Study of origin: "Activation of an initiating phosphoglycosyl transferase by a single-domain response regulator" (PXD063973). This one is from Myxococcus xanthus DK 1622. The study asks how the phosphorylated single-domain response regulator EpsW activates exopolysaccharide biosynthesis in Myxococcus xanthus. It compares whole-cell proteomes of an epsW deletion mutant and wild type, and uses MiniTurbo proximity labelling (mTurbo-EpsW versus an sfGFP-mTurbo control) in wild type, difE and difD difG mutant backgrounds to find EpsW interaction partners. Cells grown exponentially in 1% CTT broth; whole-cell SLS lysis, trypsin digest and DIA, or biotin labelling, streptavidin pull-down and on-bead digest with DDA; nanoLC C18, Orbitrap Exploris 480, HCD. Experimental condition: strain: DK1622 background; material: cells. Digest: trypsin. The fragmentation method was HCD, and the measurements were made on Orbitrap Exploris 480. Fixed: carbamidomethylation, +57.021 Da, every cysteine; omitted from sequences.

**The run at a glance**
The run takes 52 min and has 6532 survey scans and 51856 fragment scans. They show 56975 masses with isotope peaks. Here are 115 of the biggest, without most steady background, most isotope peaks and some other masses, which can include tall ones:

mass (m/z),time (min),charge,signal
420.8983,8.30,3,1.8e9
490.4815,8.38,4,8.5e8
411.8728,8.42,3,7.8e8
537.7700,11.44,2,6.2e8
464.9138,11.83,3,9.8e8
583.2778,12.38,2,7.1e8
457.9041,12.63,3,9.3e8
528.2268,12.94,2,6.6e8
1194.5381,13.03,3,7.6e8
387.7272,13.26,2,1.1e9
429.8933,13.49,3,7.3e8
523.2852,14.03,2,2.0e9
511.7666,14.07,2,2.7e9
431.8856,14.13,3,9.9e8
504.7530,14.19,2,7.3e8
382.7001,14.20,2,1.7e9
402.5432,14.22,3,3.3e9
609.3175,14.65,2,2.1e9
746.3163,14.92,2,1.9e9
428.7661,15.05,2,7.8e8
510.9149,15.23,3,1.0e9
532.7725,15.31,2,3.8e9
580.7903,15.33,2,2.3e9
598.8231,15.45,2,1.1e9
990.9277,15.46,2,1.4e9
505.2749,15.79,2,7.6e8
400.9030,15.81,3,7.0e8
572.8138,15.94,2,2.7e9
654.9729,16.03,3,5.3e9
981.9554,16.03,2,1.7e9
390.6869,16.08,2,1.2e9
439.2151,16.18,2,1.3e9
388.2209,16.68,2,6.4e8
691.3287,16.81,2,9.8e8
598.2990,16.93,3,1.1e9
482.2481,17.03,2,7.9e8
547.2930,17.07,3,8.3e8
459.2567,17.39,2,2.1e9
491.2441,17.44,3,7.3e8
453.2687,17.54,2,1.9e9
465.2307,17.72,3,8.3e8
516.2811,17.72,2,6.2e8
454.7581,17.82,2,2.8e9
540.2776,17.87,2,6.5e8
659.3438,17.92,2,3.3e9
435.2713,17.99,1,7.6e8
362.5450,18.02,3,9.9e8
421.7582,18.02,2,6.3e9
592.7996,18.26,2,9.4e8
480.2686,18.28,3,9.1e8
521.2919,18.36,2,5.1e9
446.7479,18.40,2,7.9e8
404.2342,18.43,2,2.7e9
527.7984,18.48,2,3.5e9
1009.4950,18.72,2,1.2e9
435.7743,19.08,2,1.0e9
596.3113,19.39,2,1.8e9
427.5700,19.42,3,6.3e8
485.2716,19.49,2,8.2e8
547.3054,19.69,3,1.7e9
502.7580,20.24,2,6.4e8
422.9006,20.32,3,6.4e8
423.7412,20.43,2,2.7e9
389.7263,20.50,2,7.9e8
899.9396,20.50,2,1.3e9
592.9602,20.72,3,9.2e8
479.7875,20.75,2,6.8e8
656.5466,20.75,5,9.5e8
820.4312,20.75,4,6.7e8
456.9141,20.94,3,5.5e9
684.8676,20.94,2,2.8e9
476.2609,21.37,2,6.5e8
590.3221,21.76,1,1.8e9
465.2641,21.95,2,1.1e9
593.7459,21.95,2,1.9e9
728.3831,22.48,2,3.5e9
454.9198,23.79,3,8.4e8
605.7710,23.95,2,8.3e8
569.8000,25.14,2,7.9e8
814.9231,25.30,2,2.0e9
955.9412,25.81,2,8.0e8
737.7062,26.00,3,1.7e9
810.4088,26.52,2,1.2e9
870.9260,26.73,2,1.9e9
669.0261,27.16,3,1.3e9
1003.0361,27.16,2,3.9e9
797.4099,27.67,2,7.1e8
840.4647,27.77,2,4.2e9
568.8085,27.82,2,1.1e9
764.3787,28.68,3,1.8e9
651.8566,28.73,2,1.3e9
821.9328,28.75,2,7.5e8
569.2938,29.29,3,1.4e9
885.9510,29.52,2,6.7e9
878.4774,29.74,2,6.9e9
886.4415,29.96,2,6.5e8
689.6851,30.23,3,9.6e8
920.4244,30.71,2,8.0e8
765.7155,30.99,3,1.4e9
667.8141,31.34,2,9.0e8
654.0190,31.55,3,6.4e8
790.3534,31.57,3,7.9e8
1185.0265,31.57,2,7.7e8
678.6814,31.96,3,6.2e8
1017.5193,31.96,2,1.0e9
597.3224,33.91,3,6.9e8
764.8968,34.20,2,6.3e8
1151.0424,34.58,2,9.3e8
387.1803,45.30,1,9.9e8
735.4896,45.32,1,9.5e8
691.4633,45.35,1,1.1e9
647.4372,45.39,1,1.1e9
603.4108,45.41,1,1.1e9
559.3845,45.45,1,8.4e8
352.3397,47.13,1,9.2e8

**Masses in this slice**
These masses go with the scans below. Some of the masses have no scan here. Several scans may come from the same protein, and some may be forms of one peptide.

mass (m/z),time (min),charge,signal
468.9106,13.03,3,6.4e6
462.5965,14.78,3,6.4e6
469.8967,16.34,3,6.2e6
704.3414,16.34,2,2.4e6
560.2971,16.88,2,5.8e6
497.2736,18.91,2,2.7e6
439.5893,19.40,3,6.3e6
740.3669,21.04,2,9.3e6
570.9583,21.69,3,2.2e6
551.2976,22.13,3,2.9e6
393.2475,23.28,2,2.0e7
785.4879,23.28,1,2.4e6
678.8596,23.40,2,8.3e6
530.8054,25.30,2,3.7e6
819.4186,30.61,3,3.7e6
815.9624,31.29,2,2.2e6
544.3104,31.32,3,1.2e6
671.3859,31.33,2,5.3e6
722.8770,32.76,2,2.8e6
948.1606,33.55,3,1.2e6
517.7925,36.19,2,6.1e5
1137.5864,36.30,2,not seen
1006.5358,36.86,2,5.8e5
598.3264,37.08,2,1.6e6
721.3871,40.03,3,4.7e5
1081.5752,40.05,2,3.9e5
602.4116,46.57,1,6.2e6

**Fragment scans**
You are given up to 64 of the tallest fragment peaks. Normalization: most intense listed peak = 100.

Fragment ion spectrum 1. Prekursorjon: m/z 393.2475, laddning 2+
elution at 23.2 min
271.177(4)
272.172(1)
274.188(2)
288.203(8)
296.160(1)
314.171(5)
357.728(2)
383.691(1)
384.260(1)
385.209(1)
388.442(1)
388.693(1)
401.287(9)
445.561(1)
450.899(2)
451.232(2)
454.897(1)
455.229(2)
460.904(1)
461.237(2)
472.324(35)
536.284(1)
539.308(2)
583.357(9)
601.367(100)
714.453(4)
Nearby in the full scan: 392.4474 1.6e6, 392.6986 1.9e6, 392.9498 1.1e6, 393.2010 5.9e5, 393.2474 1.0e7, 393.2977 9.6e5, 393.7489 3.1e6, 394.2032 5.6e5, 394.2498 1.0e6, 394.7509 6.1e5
Candidates:
  ALEALLR | strong, 90%
  ALEAILR | very weak, 5%
Explained peaks, taking the likeliest candidate:
y2-NH3	271.177
y2	288.203
b3-H2O	296.160
b3	314.171
y6²⁺	357.728
y3-NH3	384.260
b4	385.209
y3	401.287
y4	472.324
y5-H2O	583.357
y5	601.367
y6	714.453

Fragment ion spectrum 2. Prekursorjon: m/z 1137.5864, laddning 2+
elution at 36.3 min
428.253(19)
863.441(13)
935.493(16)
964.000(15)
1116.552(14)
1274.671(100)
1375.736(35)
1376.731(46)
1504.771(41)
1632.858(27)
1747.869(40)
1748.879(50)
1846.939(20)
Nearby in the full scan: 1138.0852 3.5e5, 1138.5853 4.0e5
Candidates:
  SIVQVDGAETPLEGSLTSLMAR | strong, 90%
Explained peaks:
b4	428.253
y9	935.493
y12	1274.671
y13	1375.736
y13 isotope	1376.731
y14	1504.771
y16	1632.858
y17	1747.869
y17 isotope	1748.879
y18	1846.939

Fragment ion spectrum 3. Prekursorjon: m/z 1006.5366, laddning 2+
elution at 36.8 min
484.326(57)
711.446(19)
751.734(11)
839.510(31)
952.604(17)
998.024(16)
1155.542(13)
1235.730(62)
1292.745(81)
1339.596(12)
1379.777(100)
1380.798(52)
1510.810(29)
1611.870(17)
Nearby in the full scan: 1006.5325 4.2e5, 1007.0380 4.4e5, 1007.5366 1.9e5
Candidates:
  LGETTMSGPWLQNLPIVR | very strong, 99%
Explained peaks:
y4	484.326
y6	711.446
y7	839.510
y8	952.604
parent-NH3²⁺	998.024
b11-H2O	1155.542
y10	1235.730
y11	1292.745
y12	1379.777
y13	1510.810
y14	1611.870

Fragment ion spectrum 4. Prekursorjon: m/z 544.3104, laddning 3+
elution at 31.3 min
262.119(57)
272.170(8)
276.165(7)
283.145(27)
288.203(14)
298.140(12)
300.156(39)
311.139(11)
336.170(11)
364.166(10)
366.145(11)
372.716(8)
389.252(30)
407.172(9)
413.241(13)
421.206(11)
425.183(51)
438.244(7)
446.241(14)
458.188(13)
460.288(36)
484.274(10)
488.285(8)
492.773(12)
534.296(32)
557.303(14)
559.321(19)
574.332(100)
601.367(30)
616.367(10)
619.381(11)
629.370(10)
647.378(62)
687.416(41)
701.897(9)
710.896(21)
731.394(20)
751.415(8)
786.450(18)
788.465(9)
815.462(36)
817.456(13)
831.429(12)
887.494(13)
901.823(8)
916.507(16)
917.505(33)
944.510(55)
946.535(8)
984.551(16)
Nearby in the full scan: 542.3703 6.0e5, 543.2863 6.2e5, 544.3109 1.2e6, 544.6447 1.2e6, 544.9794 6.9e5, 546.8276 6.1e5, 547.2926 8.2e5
Candidates:
  LPPPELPAELNATLR | very strong, 99%
Explained peaks:
y2	288.203
internal-PAE	298.140
y3	389.252
internal-PPPE	421.206
y4	460.288
y9²⁺	492.773
b5	534.296
y5-NH3	557.303
y5	574.332
a6	619.381
b6-H2O	629.370
b6	647.378
y6	687.416
y13-H2O²⁺	701.897
y13²⁺	710.896
b8	815.462
y8	887.494
b9	944.510
y9	984.551

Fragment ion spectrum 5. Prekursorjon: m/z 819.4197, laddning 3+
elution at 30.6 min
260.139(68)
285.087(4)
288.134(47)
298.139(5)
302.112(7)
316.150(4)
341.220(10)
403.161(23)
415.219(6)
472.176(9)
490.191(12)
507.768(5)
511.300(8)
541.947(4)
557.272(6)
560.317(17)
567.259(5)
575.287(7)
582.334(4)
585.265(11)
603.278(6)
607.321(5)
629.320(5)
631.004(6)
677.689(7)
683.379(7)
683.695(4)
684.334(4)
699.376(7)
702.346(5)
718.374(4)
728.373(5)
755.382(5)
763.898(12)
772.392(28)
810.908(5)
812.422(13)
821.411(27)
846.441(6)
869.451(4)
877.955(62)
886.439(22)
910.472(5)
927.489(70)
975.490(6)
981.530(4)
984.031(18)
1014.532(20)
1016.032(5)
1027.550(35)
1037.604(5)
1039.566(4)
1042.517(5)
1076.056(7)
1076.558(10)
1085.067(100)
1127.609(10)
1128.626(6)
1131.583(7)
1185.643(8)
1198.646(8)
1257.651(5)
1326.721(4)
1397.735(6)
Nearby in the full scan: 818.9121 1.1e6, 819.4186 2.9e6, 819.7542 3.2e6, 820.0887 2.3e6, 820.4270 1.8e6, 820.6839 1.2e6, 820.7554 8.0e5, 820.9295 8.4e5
Candidates:
  TWDSLVLDEAQAIKNPDSQVAR | very strong, 99%
Explained peaks:
a2	260.139
b2	288.134
internal-DSL-H2O	298.139
internal-WD	302.112
internal-DSL	316.150
b3	403.161
internal-DSLV	415.219
b4-H2O	472.176
b4	490.191
y9²⁺	507.768
y5	560.317
b5-H2O	585.265
b5	603.278
b6-H2O	684.334
y13²⁺	699.376
b6	702.346
y14²⁺	763.898
y7	772.392
y15²⁺	821.411
y16-NH3²⁺	869.451
y16²⁺	877.955
y8	886.439
y17²⁺	927.489
y18²⁺	984.031
y9	1014.532
y19²⁺	1027.550
y20-H2O²⁺	1076.056
y20-NH3²⁺	1076.558
y20²⁺	1085.067
y10	1127.609
y11	1198.646
y12	1326.721
y13	1397.735

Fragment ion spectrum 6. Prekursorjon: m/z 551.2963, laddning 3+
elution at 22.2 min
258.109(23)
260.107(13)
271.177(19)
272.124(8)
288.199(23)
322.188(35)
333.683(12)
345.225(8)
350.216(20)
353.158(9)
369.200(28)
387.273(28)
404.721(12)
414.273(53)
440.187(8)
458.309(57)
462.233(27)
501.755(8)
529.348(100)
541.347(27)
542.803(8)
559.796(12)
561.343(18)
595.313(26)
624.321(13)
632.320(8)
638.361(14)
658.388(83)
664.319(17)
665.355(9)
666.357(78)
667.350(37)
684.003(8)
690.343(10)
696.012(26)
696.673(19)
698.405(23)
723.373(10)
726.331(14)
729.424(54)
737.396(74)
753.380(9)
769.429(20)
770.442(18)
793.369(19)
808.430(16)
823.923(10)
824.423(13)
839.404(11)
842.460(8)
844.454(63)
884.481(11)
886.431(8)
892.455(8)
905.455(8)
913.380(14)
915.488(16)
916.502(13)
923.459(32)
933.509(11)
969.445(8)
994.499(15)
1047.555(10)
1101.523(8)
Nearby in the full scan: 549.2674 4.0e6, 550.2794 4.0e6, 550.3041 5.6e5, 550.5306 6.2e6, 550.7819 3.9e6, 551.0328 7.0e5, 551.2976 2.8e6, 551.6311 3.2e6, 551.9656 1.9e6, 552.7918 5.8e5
Candidates:
  VHLSTGAAADAEAAVLR | very strong, 99%
Explained peaks:
internal-AAD	258.109
y2-NH3	271.177
internal-AEA	272.124
y2	288.199
b7²⁺	333.683
b3	350.216
b8²⁺	369.200
y3	387.273
b9²⁺	404.721
y4	458.309
b10²⁺	462.233
y5	529.348
b6	595.313
a7	638.361
y6	658.388
b7	666.357
y7	729.424
b8	737.396
b9	808.430
y8	844.454
b10-H2O	905.455
y9	915.488
b10	923.459
b11	994.499

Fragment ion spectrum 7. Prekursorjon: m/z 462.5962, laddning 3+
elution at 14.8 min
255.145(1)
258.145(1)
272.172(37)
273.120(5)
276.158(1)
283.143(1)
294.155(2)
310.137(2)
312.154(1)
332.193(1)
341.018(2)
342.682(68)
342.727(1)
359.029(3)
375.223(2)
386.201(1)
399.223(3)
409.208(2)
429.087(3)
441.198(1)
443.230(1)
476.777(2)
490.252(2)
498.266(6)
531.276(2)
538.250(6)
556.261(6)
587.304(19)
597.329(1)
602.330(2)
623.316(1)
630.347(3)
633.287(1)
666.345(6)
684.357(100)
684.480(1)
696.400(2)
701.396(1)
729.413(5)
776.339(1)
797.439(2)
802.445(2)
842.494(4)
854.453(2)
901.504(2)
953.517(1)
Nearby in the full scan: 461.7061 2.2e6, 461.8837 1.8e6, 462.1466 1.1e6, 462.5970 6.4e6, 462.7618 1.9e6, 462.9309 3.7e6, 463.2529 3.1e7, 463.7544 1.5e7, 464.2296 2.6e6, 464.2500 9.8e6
Candidates:
  SGQIVVTVSKDPR | very strong, 99%
Explained peaks:
y2-NH3	255.145
y2	272.172
b3	273.120
y6-NH3²⁺	342.682
b4	386.201
y4-NH3	498.266
b12-H2O²⁺	597.329
y5	602.330
y6-NH3	684.357
y6	701.396
y7	802.445
b9-NH3	854.453
y8	901.504
Likely interfering peptide: AGLPPDVEK (2+, m/z 463.25): y2 276.158, y3 375.223, y4 490.252, y5 587.304, y7 797.439

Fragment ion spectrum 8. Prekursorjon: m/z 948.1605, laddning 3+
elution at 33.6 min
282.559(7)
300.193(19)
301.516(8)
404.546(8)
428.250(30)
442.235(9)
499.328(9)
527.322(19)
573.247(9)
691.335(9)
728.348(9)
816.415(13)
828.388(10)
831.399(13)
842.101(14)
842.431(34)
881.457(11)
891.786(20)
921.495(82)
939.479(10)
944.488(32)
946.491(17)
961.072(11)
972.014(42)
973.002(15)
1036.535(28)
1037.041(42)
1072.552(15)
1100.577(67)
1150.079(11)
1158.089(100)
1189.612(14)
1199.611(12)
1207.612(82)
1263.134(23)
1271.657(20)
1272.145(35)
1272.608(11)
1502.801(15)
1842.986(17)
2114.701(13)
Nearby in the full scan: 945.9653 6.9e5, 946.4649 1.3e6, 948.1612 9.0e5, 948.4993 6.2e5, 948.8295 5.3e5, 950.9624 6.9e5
Candidates:
  SIVQVDGAETPLEGSLTSLMARPAEAAK isolated at M+1 | strong, 90%
Explained peaks:
b3	300.193
b4	428.250
a5	499.328
b5	527.322
y16²⁺	816.415
y18²⁺	921.495
y9	944.488
y19²⁺	972.014
y20²⁺	1036.535
y20²⁺ isotope	1037.041
y22²⁺	1100.577
y23²⁺	1158.089
y24²⁺	1207.612
y25-NH3²⁺	1263.134
y25²⁺	1271.657
y15	1502.801

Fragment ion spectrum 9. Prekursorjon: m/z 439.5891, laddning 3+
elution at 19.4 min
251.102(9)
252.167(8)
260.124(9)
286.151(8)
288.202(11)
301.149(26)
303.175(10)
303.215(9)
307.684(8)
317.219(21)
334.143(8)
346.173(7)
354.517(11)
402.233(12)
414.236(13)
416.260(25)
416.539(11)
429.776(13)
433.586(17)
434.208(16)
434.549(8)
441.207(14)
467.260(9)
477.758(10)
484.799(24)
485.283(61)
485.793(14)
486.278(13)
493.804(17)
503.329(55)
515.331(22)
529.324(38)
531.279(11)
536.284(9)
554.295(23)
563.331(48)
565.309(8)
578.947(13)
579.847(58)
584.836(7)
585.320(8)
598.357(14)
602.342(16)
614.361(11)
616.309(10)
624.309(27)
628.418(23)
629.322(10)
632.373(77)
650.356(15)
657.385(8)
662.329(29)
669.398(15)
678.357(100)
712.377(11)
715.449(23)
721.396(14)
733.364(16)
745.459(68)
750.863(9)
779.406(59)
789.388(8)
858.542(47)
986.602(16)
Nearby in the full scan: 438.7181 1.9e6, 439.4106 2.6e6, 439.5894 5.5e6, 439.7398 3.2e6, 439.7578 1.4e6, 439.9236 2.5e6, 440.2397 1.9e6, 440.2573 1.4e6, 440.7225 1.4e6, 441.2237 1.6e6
Candidates:
  SATAQLLETVRK | very strong, 99%
Explained peaks:
y4²⁺	252.167
b3	260.124
internal-TAQ	301.149
y2	303.215
y5-H2O²⁺	307.684
internal-TAQL	414.236
y7²⁺	429.776
parent-H2O³⁺	433.586
b5-H2O	441.207
y8-H2O²⁺	484.799
y8²⁺	493.804
y4	503.329
y9²⁺	529.324
b6-H2O	554.295
y10²⁺	579.847
y5-H2O	614.361
y5	632.373
y6	745.459
y7	858.542
y8	986.602

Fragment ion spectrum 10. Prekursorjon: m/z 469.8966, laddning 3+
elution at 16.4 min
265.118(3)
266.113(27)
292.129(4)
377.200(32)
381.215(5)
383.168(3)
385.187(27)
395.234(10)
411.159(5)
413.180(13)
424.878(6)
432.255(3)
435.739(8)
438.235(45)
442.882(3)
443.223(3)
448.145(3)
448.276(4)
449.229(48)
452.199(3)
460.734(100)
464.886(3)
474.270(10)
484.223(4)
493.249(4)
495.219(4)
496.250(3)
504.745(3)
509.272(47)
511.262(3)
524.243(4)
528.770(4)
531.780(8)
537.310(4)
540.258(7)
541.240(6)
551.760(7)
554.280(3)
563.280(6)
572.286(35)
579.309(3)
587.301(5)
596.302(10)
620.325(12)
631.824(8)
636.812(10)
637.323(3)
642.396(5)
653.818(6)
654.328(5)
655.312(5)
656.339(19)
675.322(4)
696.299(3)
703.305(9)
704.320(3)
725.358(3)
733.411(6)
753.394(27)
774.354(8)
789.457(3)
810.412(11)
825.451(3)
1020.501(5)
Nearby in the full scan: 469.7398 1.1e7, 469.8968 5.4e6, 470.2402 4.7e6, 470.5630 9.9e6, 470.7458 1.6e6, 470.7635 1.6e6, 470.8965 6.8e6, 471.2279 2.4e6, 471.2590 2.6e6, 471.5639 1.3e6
Candidates:
  TYSADHLGDLTSK | strong, 90%
Explained peaks:
b2	265.118
y8²⁺	435.739
y4	448.276
y9²⁺	493.249
y10²⁺	528.770
y11-H2O²⁺	563.280
y11²⁺	572.286
y6	620.325
y12²⁺	653.818
y7	733.411
Likely interfering peptide: QGPFAGYAK (2+, m/z 469.74): y3 381.215, y4 438.235, y5 509.272, y6 656.339, y7 753.394, y8 810.412

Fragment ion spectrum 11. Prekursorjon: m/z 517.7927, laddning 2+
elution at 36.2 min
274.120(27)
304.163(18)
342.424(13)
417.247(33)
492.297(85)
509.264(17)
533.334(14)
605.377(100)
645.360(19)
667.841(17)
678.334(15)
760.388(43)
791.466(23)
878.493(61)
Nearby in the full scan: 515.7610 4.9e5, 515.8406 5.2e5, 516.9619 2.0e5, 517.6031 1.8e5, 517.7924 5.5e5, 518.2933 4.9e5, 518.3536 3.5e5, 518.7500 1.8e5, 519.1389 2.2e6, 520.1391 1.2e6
Candidates:
  GVSWLGFLR | very strong, 99%
Explained peaks:
internal-SW	274.120
y4	492.297
y5	605.377
y6	791.466
y7	878.493

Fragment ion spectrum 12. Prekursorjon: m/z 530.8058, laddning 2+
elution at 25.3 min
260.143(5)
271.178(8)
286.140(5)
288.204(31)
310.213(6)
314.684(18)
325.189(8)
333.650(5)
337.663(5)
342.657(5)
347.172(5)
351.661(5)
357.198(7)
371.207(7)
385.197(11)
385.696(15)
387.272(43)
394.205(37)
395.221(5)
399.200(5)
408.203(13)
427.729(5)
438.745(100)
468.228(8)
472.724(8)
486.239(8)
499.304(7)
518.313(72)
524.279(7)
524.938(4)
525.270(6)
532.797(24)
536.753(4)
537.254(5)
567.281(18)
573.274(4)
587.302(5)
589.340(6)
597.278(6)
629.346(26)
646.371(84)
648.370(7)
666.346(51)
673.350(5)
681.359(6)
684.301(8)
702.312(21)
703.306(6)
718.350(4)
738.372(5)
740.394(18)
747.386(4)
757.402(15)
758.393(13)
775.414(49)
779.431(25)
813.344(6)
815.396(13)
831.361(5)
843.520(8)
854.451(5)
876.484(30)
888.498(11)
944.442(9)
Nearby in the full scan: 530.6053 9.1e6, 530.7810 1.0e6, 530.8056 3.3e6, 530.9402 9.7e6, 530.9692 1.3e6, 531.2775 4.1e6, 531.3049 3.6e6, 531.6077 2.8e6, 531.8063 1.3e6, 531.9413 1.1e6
Candidates:
  LAPLVSGFEK | strong, 90%
Explained peaks:
internal-PLV	310.213
y8²⁺	438.745
y5	567.281
y6	666.346
y7	779.431
y8	876.484

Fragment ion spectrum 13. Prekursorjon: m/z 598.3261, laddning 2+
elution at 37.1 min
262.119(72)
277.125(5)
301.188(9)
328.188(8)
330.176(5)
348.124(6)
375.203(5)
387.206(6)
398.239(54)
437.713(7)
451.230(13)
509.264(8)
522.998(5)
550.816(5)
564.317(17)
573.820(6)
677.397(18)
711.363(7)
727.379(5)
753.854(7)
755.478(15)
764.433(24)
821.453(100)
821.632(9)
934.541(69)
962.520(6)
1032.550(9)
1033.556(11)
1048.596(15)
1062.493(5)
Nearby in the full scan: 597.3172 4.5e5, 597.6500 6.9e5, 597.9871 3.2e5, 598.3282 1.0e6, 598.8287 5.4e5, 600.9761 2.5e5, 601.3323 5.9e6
Candidates:
  FNLGSLLFER | very strong, 99%
Explained peaks:
b2	262.119
b3	375.203
y3	451.230
y4	564.317
y5	677.397
y6	764.433
y7	821.453
y8	934.541

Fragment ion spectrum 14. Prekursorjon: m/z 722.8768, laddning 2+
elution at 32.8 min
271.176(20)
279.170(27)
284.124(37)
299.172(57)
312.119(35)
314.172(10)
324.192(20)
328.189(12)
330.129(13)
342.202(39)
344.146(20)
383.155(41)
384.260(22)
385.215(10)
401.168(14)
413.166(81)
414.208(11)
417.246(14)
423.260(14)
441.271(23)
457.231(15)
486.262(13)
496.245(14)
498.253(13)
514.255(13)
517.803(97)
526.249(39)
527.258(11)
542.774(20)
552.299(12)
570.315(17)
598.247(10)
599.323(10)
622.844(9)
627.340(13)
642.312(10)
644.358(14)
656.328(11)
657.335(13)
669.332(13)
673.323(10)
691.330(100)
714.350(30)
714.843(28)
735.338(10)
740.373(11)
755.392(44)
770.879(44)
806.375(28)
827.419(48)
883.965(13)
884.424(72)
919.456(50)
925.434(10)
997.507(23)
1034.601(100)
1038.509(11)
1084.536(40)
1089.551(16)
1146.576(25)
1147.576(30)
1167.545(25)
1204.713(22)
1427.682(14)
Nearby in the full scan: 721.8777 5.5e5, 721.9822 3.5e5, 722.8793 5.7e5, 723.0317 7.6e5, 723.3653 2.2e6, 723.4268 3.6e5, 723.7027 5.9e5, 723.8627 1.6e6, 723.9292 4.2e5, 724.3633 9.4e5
Candidates:
  GAGLGGILADDMGLGK | strong, 90%
Explained peaks:
a4	271.176
b4	299.172
parent-NH3²⁺	714.350
y7	735.338
y8	806.375
y9	919.456
y11	1089.551
y12	1146.576
y12 isotope	1147.576

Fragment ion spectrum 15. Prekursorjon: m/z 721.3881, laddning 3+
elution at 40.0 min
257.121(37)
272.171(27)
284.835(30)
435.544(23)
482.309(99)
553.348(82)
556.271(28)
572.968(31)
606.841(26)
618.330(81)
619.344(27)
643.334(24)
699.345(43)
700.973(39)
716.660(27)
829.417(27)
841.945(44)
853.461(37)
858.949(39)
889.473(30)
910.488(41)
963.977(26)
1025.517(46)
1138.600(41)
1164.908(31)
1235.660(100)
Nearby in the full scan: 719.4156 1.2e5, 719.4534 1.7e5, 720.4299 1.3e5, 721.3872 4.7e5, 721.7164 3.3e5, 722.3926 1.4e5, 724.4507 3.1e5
Candidates:
  AWTEGLGLVPLDGGGWAPLPR | strong, 90%
Explained peaks:
y2	272.171
y4	482.309
y5	553.348
y12²⁺	618.330
y8	853.461
y9	910.488
y10	1025.517
y11	1138.600
y12	1235.660

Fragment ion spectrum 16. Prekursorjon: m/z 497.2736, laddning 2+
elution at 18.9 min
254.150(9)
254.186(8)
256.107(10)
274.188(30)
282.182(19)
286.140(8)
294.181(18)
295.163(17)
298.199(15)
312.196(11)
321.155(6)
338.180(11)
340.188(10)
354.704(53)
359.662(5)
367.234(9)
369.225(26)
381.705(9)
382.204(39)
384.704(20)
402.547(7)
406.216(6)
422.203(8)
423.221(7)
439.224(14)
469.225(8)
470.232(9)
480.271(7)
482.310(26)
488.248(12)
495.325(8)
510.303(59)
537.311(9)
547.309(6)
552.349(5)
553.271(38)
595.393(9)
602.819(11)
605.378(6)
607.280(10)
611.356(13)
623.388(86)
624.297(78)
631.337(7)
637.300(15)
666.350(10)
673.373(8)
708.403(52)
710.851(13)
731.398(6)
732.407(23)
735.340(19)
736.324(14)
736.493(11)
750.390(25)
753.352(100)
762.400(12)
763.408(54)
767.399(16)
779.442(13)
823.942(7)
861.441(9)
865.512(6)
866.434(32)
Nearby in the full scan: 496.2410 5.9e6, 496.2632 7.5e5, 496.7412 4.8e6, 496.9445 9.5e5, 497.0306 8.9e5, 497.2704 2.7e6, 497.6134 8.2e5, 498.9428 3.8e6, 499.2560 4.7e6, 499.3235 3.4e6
Candidates:
  DVAPELPPR | very strong, 98%
Explained peaks:
b3	286.140
y6²⁺	354.704
y3	369.225
y4	482.310
y5	611.356
y6	708.403
y7	779.442
Likely interfering peptide: AGKGPVLLEANTYR (3+, m/z 496.94): y2 338.180, b6 510.303, y4 553.271, b7 623.388, y6 753.352, b9 865.512, y7 866.434

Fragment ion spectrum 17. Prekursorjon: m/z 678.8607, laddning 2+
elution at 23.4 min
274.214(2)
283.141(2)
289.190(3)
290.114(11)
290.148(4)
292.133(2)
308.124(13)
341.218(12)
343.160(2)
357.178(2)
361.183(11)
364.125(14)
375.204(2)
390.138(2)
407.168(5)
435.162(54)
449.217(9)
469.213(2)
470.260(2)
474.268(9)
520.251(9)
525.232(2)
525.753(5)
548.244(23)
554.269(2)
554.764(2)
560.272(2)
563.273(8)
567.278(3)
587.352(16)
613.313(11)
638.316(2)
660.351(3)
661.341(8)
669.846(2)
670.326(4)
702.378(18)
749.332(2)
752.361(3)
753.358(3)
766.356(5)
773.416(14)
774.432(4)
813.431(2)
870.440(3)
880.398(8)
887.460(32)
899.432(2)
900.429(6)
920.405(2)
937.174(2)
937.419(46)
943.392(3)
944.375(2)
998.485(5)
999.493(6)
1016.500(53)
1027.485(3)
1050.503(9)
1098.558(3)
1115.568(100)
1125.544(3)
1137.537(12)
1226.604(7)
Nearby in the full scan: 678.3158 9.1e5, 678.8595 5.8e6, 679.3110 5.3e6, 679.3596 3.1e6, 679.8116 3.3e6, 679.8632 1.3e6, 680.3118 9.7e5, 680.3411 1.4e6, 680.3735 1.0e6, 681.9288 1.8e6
Candidates:
  LQVENADLLADR | very strong, 99%
Explained peaks:
y2	290.148
b3	341.218
internal-VEN	343.160
internal-QVE	357.178
y3	361.183
b4	470.260
y4	474.268
b5-NH3	567.278
y5	587.352
y11-H2O²⁺	613.313
b6-NH3	638.316
y6	702.378
b7-H2O	752.361
y7	773.416
y8-NH3	870.440
y8	887.460
y9-H2O	998.485
y9-H2O isotope	999.493
y9	1016.500
y10	1115.568
y11-NH3	1226.604

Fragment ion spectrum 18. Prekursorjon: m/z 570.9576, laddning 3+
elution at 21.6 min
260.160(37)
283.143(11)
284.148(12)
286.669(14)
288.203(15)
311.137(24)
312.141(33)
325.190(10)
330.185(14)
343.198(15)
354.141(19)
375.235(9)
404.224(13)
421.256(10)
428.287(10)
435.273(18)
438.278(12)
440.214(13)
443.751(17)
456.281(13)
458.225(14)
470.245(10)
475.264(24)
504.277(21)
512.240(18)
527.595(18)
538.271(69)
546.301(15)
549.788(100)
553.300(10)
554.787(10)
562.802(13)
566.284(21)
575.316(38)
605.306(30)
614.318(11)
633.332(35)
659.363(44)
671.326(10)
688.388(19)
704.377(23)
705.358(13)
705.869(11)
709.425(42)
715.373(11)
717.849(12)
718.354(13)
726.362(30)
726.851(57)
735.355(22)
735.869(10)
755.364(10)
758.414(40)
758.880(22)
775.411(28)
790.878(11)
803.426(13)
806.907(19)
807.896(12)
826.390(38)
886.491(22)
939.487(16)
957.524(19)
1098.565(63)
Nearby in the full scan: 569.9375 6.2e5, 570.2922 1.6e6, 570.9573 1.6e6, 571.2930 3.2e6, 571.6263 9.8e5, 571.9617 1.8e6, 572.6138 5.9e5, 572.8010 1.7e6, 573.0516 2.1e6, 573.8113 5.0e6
Candidates:
  LQQNEPDGAVSHFLR | very strong, 99%
Explained peaks:
y4²⁺	286.669
y2	288.203
y5²⁺	330.185
y3	435.273
internal-PDGAV	440.214
y8²⁺	443.751
y10²⁺	549.788
y11-H2O²⁺	605.306
y5	659.363
y12²⁺	671.326
y13-H2O²⁺	726.362
y13-NH3²⁺	726.851
y13²⁺	735.355
y14-NH3²⁺	790.878
y8	886.491
y10	1098.565
Likely interfering peptide: HGLLKDEDDLAESLR (3+, m/z 570.96): y3 375.235, b4 421.256, y4 504.277, y5 575.316, y7 803.426

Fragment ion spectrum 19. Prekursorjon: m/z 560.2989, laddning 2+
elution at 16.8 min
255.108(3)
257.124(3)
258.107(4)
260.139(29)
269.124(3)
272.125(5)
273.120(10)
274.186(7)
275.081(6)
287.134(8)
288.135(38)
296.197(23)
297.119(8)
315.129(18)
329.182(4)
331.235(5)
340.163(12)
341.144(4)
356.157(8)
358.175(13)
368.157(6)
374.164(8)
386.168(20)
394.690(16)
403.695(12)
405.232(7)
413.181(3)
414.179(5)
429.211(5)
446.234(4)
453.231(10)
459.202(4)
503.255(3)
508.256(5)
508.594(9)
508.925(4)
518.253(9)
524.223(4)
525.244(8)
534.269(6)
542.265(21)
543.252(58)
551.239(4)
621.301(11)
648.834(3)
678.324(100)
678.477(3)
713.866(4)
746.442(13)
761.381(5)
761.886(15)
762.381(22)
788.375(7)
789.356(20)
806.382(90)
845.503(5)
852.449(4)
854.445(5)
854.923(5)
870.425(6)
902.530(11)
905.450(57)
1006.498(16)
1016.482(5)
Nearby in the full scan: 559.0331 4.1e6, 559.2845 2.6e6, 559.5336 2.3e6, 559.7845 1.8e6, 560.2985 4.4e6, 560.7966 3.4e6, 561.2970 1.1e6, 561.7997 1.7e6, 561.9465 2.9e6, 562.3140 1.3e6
Candidates:
  LTVQGSEMVR | strong, 90%
Explained peaks:
internal-QGS-H2O	255.108
internal-QGS	273.120
y2	274.186
b3-H2O	296.197
internal-TVQ	329.182
y7-H2O²⁺	394.690
y7²⁺	403.695
y3	405.232
y8²⁺	453.231
y4	534.269
y5	621.301
y6	678.324
y7-H2O	788.375
y7-NH3	789.356
y7	806.382
y8	905.450
y9	1006.498

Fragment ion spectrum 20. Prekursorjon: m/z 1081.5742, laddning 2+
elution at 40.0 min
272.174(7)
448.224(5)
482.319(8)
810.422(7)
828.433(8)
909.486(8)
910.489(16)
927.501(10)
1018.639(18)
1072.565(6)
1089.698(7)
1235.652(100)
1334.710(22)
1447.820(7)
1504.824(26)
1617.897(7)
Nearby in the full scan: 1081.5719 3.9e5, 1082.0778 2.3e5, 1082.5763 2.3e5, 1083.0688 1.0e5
The same neutral mass as scan 15, at another charge and at about the same time. The peaks in common include scan 15's y2, y9 and y12.
Candidates:
  AWTEGLGLVPLDGGGWAPLPR | strong, 90%
Explained peaks:
y2	272.174
b8-H2O	810.422
b8	828.433
b9-H2O	909.486
y9	910.489
b9	927.501
parent-H2O²⁺	1072.565
y12	1235.652
y13	1334.710
y14	1447.820
y15	1504.824
y16	1617.897

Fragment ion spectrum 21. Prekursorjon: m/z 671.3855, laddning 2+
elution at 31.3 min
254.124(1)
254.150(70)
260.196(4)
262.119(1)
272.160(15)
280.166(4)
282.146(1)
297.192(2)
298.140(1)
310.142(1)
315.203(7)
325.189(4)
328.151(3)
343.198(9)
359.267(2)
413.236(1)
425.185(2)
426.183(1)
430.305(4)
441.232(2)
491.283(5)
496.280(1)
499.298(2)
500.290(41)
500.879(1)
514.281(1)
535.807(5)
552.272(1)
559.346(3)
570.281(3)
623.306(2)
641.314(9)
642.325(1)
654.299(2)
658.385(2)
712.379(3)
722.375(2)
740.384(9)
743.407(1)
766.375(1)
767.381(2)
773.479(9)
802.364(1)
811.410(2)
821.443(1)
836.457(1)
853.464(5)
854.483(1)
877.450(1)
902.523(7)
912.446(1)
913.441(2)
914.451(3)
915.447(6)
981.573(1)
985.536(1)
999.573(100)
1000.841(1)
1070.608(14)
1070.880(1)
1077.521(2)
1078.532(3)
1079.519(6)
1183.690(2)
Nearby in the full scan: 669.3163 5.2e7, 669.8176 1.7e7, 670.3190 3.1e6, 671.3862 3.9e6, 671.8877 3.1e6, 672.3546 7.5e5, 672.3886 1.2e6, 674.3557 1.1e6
Candidates:
  GTLAPETLEAVLK | very strong, 99%
Explained peaks:
b3-H2O	254.150
y2	260.196
b3	272.160
internal-APE	298.140
internal-PET-H2O	310.142
a4	315.203
b4-H2O	325.189
internal-PET	328.151
b4	343.198
y3	359.267
y4	430.305
internal-PETL	441.232
y9-H2O²⁺	491.283
y9²⁺	500.290
y10²⁺	535.807
y5	559.346
internal-PETLE	570.281
internal-PETLEA	641.314
y7	773.479
y8	902.523
y9-H2O	981.573
y9	999.573
y10	1070.608
y11	1183.690

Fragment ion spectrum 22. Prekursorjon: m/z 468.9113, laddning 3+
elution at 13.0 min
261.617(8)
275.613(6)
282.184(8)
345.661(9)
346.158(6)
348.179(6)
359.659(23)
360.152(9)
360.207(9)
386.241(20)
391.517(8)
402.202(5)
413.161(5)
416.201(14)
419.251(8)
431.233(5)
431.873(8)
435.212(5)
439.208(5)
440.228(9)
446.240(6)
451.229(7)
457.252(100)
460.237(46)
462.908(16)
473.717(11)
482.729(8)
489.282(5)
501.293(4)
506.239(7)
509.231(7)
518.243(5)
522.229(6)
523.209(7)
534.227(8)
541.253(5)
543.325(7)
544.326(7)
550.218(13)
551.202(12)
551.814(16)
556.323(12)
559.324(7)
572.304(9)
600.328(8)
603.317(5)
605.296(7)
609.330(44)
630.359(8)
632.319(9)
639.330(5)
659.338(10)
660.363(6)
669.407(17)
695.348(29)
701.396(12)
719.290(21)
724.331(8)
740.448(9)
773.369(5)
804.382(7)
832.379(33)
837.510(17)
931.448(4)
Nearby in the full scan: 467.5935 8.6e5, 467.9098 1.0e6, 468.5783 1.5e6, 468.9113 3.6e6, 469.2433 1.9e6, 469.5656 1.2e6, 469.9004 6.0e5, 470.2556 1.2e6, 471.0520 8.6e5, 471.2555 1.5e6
Candidates:
  QAACHPALVPGQR | very strong, 99%
Explained peaks:
b5-H2O²⁺	275.613
internal-PAL	282.184
b7-H2O²⁺	359.659
b7-NH3²⁺	360.152
b4-H2O	413.161
b8-H2O²⁺	416.201
y8²⁺	419.251
y4-NH3	440.228
y4	457.252
parent-H2O³⁺	462.908
b5-H2O	550.218
b5-NH3	551.202
y5	556.323
y11²⁺	603.317
y6	669.407
b7-NH3	719.290
y7	740.448
b8-NH3	832.379
y8	837.510
b9-NH3	931.448
Likely interfering peptide: HGFQAHGAASAHAALEAAR (4+, m/z 468.99): y4 446.240, b5 541.253, y5 559.324, y6 630.359, y7 701.396

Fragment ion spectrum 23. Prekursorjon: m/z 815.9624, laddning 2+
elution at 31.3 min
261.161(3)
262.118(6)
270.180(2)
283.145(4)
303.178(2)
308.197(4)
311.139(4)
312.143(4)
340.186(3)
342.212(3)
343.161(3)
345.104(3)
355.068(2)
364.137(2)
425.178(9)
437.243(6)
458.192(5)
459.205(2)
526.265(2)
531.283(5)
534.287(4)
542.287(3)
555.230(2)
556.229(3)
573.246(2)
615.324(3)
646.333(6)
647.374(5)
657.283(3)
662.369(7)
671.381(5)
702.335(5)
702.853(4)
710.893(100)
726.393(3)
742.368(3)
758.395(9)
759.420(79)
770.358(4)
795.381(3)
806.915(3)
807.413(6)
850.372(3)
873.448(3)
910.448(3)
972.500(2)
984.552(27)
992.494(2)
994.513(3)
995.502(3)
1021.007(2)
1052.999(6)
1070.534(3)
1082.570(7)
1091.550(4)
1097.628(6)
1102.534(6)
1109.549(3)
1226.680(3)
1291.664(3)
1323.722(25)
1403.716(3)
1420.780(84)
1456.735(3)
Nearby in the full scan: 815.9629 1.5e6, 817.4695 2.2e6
Same neutral mass as scan 4, in a different charge state and at about the same time. Shared peaks include scan 4's b5, b6, y9 and y13²⁺.
Candidates:
  LPPPELPAELNATLR | strong, 90%
Explained peaks:
b3	308.197
internal-PEL	340.186
b5	534.287
b6	647.374
y12²⁺	662.369
y13²⁺	710.893
y14²⁺	759.420
y9	984.552
y10	1097.628
y11	1226.680
y12	1323.722
y13	1420.780

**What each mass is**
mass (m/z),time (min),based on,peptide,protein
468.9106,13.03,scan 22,QAACHPALVPGQR,SNF2/helicase domain protein (Q1D8F3)
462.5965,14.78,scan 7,SGQIVVTVSKDPR,SNF2/helicase domain protein (Q1D8F3)
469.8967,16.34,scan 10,TYSADHLGDLTSK,SNF2/helicase domain protein (Q1D8F3)
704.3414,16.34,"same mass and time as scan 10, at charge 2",TYSADHLGDLTSK,SNF2/helicase domain protein (Q1D8F3)
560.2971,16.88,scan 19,LTVQGSEMVR,SNF2/helicase domain protein (Q1D8F3)
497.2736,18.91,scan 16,DVAPELPPR,SNF2/helicase domain protein (Q1D8F3)
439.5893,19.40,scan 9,SATAQLLETVRK,SNF2/helicase domain protein (Q1D8F3)
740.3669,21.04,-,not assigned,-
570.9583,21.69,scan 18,LQQNEPDGAVSHFLR,Tetratricopeptide repeat protein (Q1CXK9)
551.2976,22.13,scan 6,VHLSTGAAADAEAAVLR,Tetratricopeptide repeat protein (Q1CXK9)
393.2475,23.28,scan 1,ALEALLR,SNF2/helicase domain protein (Q1D8F3)
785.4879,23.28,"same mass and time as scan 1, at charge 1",ALEALLR,SNF2/helicase domain protein (Q1D8F3)
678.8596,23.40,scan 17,LQVENADLLADR,SNF2/helicase domain protein (Q1D8F3)
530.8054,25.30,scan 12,LAPLVSGFEK,SNF2/helicase domain protein (Q1D8F3)
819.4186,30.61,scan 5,TWDSLVLDEAQAIKNPDSQVAR,SNF2/helicase domain protein (Q1D8F3)
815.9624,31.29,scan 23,LPPPELPAELNATLR,SNF2/helicase domain protein (Q1D8F3)
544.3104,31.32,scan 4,LPPPELPAELNATLR,SNF2/helicase domain protein (Q1D8F3)
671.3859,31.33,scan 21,GTLAPETLEAVLK,SNF2/helicase domain protein (Q1D8F3)
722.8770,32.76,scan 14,GAGLGGILADDMGLGK,SNF2/helicase domain protein (Q1D8F3)
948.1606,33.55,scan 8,SIVQVDGAETPLEGSLTSLMARPAEAAK isolated at M+1,SNF2/helicase domain protein (Q1D8F3)
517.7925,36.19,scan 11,GVSWLGFLR,SNF2/helicase domain protein (Q1D8F3)
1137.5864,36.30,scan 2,SIVQVDGAETPLEGSLTSLMAR,SNF2/helicase domain protein (Q1D8F3)
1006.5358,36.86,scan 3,LGETTMSGPWLQNLPIVR,SNF2/helicase domain protein (Q1D8F3)
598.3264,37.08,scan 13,FNLGSLLFER,Tetratricopeptide repeat protein (Q1CXK9)
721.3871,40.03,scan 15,AWTEGLGLVPLDGGGWAPLPR,SNF2/helicase domain protein (Q1D8F3)
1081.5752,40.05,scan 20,AWTEGLGLVPLDGGGWAPLPR,SNF2/helicase domain protein (Q1D8F3)
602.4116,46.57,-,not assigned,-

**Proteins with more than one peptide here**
- Scans 1, 2, 3, 4, 5, 7, 8, 9, 10, 11, 12, 14, 15, 16, 17, 19, 20, 21, 22 and 23: 18 peptides of SNF2/helicase domain protein (MXAN_2859, Q1D8F3). These scans cover residues 21-32, 142-181, 190-202, 234-246, 265-295, 390-399, 469-489, 538-562, 568-592, 664-685, 762-770, 811-817 and 820-832 of its 1002 residues.
- Scans 6, 13 and 18: 3 peptides of Tetratricopeptide repeat protein (MXAN_6747, Q1CXK9). These scans cover residues 45-61, 107-116 and 148-162 of its 389 residues.